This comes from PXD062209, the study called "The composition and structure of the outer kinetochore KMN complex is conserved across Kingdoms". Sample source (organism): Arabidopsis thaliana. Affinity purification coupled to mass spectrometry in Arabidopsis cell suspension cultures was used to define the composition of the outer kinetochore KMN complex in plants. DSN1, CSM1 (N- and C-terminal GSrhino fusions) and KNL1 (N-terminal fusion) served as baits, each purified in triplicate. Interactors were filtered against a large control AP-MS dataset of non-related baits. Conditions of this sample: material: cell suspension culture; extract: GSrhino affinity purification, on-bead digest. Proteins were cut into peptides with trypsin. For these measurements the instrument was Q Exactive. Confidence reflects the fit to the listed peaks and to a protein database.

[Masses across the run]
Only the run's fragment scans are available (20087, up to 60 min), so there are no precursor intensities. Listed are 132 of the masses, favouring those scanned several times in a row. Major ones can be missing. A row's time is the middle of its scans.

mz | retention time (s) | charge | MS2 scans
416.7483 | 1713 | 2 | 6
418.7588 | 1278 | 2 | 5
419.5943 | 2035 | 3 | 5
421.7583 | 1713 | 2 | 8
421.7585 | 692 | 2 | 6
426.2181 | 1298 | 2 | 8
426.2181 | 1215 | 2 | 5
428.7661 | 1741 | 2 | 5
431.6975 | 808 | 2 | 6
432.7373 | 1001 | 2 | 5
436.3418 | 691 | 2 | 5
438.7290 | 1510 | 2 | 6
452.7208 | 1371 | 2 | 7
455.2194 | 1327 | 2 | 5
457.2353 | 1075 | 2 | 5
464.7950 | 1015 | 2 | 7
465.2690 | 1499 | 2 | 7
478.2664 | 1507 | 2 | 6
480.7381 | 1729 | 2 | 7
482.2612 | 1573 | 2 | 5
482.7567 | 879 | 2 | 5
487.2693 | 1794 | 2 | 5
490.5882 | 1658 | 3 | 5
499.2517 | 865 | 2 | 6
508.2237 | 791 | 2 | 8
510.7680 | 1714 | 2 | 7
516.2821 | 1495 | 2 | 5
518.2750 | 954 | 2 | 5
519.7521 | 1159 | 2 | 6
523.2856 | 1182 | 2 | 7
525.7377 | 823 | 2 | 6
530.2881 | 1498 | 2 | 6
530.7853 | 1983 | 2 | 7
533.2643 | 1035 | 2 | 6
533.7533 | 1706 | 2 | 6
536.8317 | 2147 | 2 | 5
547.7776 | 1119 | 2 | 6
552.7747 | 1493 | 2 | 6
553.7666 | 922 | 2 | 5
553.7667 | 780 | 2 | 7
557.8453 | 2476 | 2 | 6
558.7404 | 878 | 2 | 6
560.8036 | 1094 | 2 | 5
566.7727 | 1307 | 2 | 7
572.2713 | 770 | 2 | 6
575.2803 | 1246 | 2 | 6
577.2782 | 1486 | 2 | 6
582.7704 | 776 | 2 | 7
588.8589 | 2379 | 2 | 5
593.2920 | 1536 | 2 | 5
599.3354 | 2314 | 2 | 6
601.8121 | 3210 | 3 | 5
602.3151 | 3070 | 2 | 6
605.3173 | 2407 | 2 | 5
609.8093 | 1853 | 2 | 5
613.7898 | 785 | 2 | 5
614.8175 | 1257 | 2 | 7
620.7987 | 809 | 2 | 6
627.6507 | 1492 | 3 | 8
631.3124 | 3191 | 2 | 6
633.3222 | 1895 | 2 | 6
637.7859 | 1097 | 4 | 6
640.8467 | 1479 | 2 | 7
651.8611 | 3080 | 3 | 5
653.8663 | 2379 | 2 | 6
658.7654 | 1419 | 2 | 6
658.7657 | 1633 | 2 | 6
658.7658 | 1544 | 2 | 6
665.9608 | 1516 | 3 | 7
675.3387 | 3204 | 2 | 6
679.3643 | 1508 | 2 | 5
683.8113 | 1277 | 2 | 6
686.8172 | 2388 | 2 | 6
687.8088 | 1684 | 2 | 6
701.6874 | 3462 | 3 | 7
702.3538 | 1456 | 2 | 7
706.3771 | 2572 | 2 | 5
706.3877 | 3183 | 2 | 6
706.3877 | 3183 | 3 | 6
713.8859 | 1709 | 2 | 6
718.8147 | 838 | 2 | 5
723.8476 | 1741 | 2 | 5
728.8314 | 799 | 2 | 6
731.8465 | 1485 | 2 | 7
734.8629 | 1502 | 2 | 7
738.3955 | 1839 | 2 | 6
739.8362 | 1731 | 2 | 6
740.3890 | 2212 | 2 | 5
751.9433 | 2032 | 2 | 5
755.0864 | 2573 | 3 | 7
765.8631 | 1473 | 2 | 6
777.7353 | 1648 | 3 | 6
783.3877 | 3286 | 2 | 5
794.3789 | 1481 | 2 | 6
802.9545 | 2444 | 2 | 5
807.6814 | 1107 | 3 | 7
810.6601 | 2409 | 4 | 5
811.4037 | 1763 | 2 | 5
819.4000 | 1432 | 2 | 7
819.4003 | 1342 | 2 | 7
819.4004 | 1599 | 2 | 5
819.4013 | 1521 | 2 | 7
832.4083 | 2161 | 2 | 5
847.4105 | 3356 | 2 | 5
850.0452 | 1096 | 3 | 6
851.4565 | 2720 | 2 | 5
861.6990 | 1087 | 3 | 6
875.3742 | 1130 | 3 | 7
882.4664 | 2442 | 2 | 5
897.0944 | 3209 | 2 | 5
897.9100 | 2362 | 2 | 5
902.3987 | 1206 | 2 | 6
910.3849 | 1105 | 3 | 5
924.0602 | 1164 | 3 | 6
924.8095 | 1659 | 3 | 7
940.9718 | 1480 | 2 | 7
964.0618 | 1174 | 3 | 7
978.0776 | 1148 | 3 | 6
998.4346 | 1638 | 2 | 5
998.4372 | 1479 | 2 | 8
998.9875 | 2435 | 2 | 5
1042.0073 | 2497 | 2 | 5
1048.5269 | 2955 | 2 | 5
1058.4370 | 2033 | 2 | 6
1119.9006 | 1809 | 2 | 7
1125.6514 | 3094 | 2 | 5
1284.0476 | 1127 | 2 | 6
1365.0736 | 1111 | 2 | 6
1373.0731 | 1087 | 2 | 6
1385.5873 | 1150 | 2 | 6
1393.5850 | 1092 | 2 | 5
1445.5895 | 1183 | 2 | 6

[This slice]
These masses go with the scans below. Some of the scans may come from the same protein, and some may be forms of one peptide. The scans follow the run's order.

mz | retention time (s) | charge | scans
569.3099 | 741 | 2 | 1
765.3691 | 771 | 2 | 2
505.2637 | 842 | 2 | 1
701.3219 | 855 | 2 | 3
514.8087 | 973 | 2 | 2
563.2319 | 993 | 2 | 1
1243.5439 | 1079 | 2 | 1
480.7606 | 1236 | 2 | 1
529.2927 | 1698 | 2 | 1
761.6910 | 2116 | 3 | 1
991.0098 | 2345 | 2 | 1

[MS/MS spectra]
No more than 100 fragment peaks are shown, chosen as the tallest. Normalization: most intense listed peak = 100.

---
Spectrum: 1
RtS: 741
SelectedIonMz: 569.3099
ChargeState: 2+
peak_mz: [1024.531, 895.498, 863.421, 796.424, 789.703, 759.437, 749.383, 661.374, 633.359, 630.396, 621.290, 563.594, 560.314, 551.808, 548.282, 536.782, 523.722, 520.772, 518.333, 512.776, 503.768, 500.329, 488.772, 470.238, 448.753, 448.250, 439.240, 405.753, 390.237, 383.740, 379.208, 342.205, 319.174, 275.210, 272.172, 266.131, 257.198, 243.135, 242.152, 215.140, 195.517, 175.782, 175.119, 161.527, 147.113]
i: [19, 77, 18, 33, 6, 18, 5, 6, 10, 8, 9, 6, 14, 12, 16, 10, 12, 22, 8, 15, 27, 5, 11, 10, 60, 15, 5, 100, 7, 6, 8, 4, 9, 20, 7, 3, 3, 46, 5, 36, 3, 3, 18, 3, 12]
Plausible peptides:
1) IEVYDKDKK	99%
Protein: Probable nucleolar protein 5-1 (NOP5-1, O04658)
Interpreted peaks: 147.113 is y1 | 215.140 is a2 | 243.135 is b2 | 257.198 is y2-H2O | 275.210 is y2 | 342.205 is b3 | 390.237 is y3 | 439.240 is y7-H2O++ | 448.250 is y7++ | 500.329 is y4-H2O | 503.768 is y8-H2O++ | 512.776 is y8++ | 518.333 is y4 | 560.314 is precursor-H2O++ | 633.359 is y5 | 796.424 is y6 | 863.421 is b7 | 895.498 is y7 | 1024.531 is y8

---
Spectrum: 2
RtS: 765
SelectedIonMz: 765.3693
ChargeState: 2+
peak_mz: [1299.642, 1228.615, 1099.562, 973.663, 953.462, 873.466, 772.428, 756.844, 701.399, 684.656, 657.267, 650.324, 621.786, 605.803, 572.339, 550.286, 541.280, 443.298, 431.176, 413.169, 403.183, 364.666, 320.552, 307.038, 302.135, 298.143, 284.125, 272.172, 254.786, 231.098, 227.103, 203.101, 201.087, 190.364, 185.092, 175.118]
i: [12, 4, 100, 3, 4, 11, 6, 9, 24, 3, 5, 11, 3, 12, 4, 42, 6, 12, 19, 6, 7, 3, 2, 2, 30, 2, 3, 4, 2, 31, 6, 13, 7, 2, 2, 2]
Plausible peptides:
1) TEAEPETAEEPAKK	99%
Protein: Probable nucleolar protein 5-1 (NOP5-1, O04658)
Interpreted peaks: 201.087 is int EA | 203.101 is a2 | 227.103 is int EP | 231.098 is b2 | 284.125 is b3-H2O | 302.135 is b3 | 403.183 is a4 | 413.169 is b4-H2O | 431.176 is b4 | 443.298 is y4 | 541.280 is y10-H2O++ | 550.286 is y10++ | 572.339 is y5 | 605.803 is y11-H2O++ | 650.324 is y12++ | 657.267 is b6 | 772.428 is y7 | 873.466 is y8 | 1099.562 is y10 | 1228.615 is y11 | 1299.642 is y12

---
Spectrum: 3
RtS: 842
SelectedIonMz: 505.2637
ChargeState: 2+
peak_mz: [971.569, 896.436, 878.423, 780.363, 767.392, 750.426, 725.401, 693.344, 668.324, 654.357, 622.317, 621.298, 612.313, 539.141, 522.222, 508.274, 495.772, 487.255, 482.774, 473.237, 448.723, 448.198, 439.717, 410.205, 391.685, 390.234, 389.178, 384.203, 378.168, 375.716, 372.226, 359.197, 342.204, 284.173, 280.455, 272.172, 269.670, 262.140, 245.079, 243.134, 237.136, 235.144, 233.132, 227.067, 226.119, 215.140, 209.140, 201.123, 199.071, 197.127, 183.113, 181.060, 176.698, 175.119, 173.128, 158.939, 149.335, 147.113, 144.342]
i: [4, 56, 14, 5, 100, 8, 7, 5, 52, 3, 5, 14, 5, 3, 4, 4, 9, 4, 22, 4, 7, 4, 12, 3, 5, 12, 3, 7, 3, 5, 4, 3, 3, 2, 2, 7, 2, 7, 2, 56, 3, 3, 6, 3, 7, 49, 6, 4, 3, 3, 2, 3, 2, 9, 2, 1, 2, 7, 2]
Against scan 1, this peptide measures about 128.09 Da lighter. Recurring here: scan 1's b2, b3 and y1. Shifted by that mass, divided by the ion's charge: that scan's y3 to 262.140 (y2 here), y4 to 390.234 (y3 here), y6 to 668.324 (y5 here), y7 to 767.392 (y6 here), y7++ to 384.203 (y6++ here).
Plausible peptides:
1) IEVYDKDK	99%
Protein: Probable nucleolar protein 5-1 (NOP5-1, O04658)
Interpreted peaks: 147.113 is y1 | 215.140 is a2 | 243.134 is b2 | 262.140 is y2 | 342.204 is b3 | 372.226 is y3-H2O | 378.168 is int VYD | 384.203 is y6++ | 390.234 is y3 | 439.717 is y7-H2O++ | 448.723 is y7++ | 487.255 is b4-H2O | 522.222 is int YDKD | 668.324 is y5 | 767.392 is y6 | 878.423 is y7-H2O | 896.436 is y7

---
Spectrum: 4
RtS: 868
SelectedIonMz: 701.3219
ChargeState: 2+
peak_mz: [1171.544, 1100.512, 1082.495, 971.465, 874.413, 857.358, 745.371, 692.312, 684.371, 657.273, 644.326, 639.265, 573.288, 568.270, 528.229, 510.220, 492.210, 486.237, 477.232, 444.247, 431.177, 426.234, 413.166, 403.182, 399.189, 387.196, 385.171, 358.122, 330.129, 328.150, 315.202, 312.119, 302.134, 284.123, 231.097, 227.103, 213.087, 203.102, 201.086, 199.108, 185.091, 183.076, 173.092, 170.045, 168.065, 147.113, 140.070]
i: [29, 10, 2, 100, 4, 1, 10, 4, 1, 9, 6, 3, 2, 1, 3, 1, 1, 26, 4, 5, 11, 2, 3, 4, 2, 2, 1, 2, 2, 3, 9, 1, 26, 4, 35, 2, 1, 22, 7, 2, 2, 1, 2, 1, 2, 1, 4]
Compared with scan 2, the neutral mass is about 128.09 Da lighter. Shared peaks include scan 2's b2, b3, b4 and b6. Shifted by that mass: scan 2's y4 to 315.202 (y3 here), y5 to 444.247 (y4 here), y7 to 644.326 (y6 here), y8 to 745.371 (y7 here), y10 to 971.465 (y9 here).
Plausible peptides:
1) TEAEPETAEEPAK	99%
Protein: Probable nucleolar protein 5-1 (NOP5-1, O04658)
Interpreted peaks: 147.113 is y1 | 173.092 is int TA | 183.076 is int EA-H2O | 199.108 is int EP-CO | 201.086 is int EA | 203.102 is a2 | 213.087 is b2-H2O | 227.103 is int EP | 231.097 is b2 | 284.123 is b3-H2O | 302.134 is b3 | 312.119 is int EAE-H2O | 315.202 is y3 | 328.150 is int PET | 330.129 is int EAE | 399.189 is int PETA | 403.182 is a4 | 413.166 is b4-H2O | 426.234 is y4-H2O | 431.177 is b4 | 444.247 is y4 | 477.232 is y9-H2O++ | 486.237 is y9++ | 510.220 is b5-H2O | 528.229 is b5 | 573.288 is y5 | 639.265 is b6-H2O | 644.326 is y6 | 657.273 is b6 | 692.312 is precursor-H2O++ | 745.371 is y7 | 874.413 is y8 | 971.465 is y9 | 1082.495 is y10-H2O | 1100.512 is y10 | 1171.544 is y11

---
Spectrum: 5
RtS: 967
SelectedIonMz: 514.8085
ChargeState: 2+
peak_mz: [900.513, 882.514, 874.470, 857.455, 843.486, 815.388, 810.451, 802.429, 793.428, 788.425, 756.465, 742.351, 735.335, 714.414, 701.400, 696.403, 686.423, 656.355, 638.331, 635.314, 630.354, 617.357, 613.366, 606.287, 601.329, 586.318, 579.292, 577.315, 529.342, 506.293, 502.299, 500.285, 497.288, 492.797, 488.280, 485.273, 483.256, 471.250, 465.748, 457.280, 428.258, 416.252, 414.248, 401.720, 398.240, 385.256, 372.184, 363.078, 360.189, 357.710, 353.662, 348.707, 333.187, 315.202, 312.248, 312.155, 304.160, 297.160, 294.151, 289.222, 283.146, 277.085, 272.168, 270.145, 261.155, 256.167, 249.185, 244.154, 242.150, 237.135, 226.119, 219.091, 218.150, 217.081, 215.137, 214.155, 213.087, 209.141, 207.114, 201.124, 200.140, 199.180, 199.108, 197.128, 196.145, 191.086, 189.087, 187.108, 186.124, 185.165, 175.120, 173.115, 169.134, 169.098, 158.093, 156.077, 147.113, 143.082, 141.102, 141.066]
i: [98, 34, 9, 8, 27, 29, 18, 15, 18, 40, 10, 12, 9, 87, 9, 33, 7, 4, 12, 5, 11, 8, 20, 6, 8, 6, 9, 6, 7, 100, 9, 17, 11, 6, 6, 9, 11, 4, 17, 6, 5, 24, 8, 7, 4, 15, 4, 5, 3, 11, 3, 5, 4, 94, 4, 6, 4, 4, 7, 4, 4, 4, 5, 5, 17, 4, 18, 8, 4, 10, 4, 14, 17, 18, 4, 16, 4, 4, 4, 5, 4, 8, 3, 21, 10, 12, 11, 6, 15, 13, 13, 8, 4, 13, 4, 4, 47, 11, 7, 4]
Plausible peptides:
1) KGSGGLITPAK	99%
Protein: Probable nucleolar protein 5-1 (NOP5-1, O04658)
Interpreted peaks: 147.113 is y1 | 169.098 is b2-NH3 | 186.124 is b2 | 197.128 is int IT-H2O | 199.108 is int TP | 200.140 is y2-H2O | 201.124 is y2-NH3 | 215.137 is int IT | 218.150 is y2 | 256.167 is y5-H2O++ | 270.145 is int TPA | 315.202 is y3 | 348.707 is b8-H2O++ | 357.710 is b8++ | 398.240 is y4-H2O | 416.252 is y4 | 483.256 is b6-NH3 | 500.285 is b6 | 506.293 is precursor-NH3++ | 529.342 is y5 | 613.366 is b7 | 686.423 is a8 | 696.403 is b8-H2O | 714.414 is b8 | 756.465 is y8 | 843.486 is y9 | 882.514 is b10 | 900.513 is y10

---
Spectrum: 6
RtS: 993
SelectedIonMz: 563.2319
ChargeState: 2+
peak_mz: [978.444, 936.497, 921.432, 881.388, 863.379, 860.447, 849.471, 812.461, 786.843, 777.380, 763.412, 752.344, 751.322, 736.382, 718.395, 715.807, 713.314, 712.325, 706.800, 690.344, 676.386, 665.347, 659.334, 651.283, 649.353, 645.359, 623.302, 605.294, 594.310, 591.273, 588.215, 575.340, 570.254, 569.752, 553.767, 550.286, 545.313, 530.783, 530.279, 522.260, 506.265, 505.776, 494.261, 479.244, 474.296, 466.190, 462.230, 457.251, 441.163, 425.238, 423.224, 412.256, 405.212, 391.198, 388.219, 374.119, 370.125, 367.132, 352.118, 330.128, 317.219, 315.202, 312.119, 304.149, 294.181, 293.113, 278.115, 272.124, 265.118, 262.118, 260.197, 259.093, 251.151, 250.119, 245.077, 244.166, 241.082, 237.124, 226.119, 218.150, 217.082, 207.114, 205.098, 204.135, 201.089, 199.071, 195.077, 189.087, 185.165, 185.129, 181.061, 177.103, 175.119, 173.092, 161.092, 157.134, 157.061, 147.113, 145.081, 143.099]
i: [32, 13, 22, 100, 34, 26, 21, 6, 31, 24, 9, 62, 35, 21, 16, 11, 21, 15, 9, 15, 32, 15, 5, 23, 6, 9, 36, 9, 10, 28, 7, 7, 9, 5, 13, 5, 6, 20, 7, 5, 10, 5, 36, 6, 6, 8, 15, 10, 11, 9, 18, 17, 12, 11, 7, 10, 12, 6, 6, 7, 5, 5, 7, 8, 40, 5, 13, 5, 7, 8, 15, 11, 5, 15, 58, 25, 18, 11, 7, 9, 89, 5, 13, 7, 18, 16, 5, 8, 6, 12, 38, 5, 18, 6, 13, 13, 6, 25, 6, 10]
Plausible peptides:
1) DEEEEAEFK	99%
Protein: a variant or close relative of Protein HEAT STRESS TOLERANT DWD 1 (HTD1, Q9ZUN8)
Interpreted peaks: 147.113 is y1 | 217.082 is a2 | 245.077 is b2 | 294.181 is y2 | 312.119 is int EEA-H2O | 330.128 is int EEA | 374.119 is b3 | 405.212 is y3-H2O | 423.224 is y3 | 494.261 is y4 | 605.294 is y5-H2O | 623.302 is y5 | 752.344 is y6 | 863.379 is y7-H2O | 881.388 is y7
Probable co-eluting peptide: NYLAAHGGPAR (2+), giving 175.119 is y1 | 278.115 is b2 | 391.198 is b3 | 457.251 is y5 | 594.310 is y6 | 665.347 is y7 | 736.382 is y8 | 849.471 is y9

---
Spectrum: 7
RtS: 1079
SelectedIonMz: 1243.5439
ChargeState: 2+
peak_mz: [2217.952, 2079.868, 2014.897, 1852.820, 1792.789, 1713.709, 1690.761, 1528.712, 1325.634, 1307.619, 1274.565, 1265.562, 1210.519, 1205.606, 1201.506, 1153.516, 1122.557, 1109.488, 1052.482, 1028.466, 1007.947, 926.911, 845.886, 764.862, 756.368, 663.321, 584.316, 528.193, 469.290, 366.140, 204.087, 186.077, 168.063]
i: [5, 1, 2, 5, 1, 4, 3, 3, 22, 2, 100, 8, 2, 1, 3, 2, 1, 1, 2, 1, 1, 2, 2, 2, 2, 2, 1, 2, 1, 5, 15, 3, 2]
Plausible peptides: not identified

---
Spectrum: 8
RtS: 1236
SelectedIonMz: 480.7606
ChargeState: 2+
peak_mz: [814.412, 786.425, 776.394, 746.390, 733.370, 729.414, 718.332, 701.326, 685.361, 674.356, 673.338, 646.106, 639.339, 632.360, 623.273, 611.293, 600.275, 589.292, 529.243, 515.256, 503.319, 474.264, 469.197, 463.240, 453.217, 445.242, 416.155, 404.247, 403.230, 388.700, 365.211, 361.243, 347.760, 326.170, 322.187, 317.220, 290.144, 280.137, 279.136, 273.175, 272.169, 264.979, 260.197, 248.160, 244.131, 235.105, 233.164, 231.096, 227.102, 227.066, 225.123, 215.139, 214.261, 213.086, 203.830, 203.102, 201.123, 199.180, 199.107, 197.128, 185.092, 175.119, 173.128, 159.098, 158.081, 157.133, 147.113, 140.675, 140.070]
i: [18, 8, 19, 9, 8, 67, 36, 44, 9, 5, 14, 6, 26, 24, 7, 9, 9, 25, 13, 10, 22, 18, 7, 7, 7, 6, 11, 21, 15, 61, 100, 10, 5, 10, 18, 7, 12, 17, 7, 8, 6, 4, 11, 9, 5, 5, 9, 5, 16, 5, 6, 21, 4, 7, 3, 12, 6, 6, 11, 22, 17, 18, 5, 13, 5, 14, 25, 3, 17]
Plausible peptides:
1) ALHYDITK	80%
2) none of these	20%
Interpreted peaks: 147.113 is y1 | 157.133 is a2 | 248.160 is y2 | 322.187 is b3 | 361.243 is y3 | 388.700 is y6++ | 416.155 is int HYD | 445.242 is y7++ | 529.243 is int LHYD | 600.275 is b5 | 639.339 is y5 | 776.394 is y6 | 814.412 is b7

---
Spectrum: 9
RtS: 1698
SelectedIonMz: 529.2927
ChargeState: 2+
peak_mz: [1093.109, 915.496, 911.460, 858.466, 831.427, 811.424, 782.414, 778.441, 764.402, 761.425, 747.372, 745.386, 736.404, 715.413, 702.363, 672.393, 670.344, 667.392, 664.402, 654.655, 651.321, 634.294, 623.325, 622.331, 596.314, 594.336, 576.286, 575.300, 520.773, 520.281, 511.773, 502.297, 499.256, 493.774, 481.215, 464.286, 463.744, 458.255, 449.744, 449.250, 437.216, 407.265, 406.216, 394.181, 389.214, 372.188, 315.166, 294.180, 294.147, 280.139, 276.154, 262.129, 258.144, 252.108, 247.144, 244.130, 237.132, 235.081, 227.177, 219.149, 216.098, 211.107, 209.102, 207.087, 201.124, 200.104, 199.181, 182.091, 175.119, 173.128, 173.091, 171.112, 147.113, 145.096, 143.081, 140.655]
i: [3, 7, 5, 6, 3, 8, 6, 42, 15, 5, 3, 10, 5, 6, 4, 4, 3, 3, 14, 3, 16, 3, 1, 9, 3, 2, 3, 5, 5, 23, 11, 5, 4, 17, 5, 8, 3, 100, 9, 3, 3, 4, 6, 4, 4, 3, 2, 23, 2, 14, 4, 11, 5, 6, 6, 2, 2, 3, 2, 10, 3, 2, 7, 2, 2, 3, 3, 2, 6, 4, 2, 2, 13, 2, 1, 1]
Plausible peptides:
1) AAHNSIGLFK	99%
Protein: Protein HEAT STRESS TOLERANT DWD 1 (HTD1, Q9ZUN8)
Interpreted peaks: 143.081 is b2 | 147.113 is y1 | 171.112 is int IG | 173.128 is int SI-CO | 201.124 is int SI | 209.102 is int AH | 252.108 is int HN | 258.144 is int SIG | 262.129 is b3-H2O | 280.139 is b3 | 294.180 is y2 | 315.166 is int NSI | 372.188 is int NSIG | 394.181 is b4 | 407.265 is y3 | 449.250 is y8-H2O++ | 449.744 is y8-NH3++ | 458.255 is y8++ | 464.286 is y4 | 481.215 is b5 | 493.774 is y9++ | 520.281 is precursor-H2O++ | 520.773 is precursor-NH3++ | 576.286 is b6-H2O | 623.325 is a7 | 634.294 is b7-NH3 | 651.321 is b7 | 664.402 is y6 | 736.404 is a8 | 747.372 is b8-NH3 | 761.425 is y7-NH3 | 764.402 is b8 | 778.441 is y7 | 911.460 is b9 | 915.496 is y8

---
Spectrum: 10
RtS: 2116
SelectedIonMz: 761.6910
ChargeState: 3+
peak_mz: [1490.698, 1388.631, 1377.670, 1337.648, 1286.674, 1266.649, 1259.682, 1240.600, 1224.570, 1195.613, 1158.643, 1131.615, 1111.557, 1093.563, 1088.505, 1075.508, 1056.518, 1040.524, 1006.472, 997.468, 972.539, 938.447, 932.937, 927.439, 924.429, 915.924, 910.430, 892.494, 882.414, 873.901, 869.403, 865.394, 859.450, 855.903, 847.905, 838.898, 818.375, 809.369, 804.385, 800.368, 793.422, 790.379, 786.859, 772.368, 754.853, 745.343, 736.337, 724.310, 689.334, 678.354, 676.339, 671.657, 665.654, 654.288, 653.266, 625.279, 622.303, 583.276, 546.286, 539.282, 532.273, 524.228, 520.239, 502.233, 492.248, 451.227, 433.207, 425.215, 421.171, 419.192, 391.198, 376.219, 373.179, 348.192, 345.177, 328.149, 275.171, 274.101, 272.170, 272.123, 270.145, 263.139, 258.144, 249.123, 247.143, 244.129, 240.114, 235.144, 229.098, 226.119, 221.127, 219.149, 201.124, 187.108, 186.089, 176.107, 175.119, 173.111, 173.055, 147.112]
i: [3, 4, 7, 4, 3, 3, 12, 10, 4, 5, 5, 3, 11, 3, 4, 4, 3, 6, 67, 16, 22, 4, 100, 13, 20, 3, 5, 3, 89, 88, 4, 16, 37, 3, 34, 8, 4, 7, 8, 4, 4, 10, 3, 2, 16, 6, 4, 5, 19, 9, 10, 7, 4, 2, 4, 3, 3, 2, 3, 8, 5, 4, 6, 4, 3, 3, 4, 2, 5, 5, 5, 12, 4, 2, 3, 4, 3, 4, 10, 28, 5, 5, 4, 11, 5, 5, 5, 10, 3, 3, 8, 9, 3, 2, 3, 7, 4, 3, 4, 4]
Plausible peptides: unknown

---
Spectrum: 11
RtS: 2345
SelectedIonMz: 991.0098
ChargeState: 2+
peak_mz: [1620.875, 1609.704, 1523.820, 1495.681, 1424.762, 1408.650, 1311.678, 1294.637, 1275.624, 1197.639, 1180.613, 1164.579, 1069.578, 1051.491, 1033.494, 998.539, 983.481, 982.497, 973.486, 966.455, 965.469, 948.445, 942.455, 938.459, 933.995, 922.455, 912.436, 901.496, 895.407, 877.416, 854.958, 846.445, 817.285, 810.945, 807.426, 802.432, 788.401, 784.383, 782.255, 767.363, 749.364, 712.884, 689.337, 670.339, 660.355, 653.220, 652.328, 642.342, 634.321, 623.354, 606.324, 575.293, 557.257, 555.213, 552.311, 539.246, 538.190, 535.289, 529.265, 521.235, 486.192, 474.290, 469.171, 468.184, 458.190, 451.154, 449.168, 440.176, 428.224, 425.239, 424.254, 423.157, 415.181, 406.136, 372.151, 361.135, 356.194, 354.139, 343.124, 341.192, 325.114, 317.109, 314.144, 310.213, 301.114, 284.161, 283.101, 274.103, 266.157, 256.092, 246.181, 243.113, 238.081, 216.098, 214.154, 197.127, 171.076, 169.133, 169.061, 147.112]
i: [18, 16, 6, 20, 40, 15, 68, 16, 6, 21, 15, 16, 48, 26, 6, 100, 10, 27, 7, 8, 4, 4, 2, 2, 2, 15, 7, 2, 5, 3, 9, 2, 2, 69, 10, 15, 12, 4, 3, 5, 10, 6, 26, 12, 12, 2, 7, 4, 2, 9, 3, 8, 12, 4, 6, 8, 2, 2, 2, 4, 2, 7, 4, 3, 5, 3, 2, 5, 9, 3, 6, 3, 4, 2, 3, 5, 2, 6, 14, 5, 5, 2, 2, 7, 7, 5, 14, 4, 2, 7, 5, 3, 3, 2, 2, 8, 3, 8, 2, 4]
Plausible peptides:
1) DGTSPVLNQAPLVNFSGHK	99%
Protein: Protein HEAT STRESS TOLERANT DWD 1 (HTD1, Q9ZUN8)
Interpreted peaks: 147.112 is y1 | 169.133 is int PV-CO | 197.127 is int PV | 256.092 is b3-H2O | 274.103 is b3 | 284.161 is int SPV | 310.213 is int PVL | 314.144 is int NQA | 341.192 is y3 | 343.124 is b4-H2O | 356.194 is int LNQ | 361.135 is b4 | 424.254 is int PVLN | 428.224 is y4 | 440.176 is b5-H2O | 458.190 is b5 | 535.289 is y10++ | 539.246 is b6-H2O | 552.311 is int PVLNQ | 557.257 is b6 | 575.293 is y5 | 623.354 is int PVLNQA | 642.342 is a7 | 652.328 is b7-H2O | 670.339 is b7 | 689.337 is y6 | 712.884 is y13++ | 767.363 is b8-NH3 | 784.383 is b8 | 788.401 is y7 | 802.432 is y15-NH3++ | 810.945 is y15++ | 895.407 is b9-NH3 | 901.496 is y8 | 912.436 is b9 | 965.469 is b10-H2O | 966.455 is b10-NH3 | 982.497 is precursor-NH3++ | 983.481 is b10 | 998.539 is y9 | 1069.578 is y10 | 1180.613 is y11-NH3 | 1197.639 is y11 | 1311.678 is y12 | 1424.762 is y13 | 1523.820 is y14 | 1620.875 is y15

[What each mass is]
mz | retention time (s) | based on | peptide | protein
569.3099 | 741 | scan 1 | IEVYDKDKK | NOP5-1
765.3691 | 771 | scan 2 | TEAEPETAEEPAKK | NOP5-1
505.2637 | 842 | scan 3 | IEVYDKDK | NOP5-1
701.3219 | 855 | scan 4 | TEAEPETAEEPAK | NOP5-1
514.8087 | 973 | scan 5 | KGSGGLITPAK | NOP5-1
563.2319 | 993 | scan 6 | DEEEEAEFK | a variant or close relative of HTD1
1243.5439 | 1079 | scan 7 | unlabelled | -
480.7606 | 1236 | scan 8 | ALHYDITK (uncertain) | -
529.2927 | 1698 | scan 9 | AAHNSIGLFK | HTD1
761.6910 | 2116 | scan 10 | unlabelled | -
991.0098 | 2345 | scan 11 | DGTSPVLNQAPLVNFSGHK | HTD1

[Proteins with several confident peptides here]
- Scans 1, 2, 3, 4 and 5: 5 peptides of Probable nucleolar protein 5-1 (NOP5-1, O04658). These scans cover residues 414-433 and 487-500 of its 533 residues.
- Scans 6, 9 and 11: 3 peptides of Protein HEAT STRESS TOLERANT DWD 1 (HTD1, Q9ZUN8) or of its close relatives.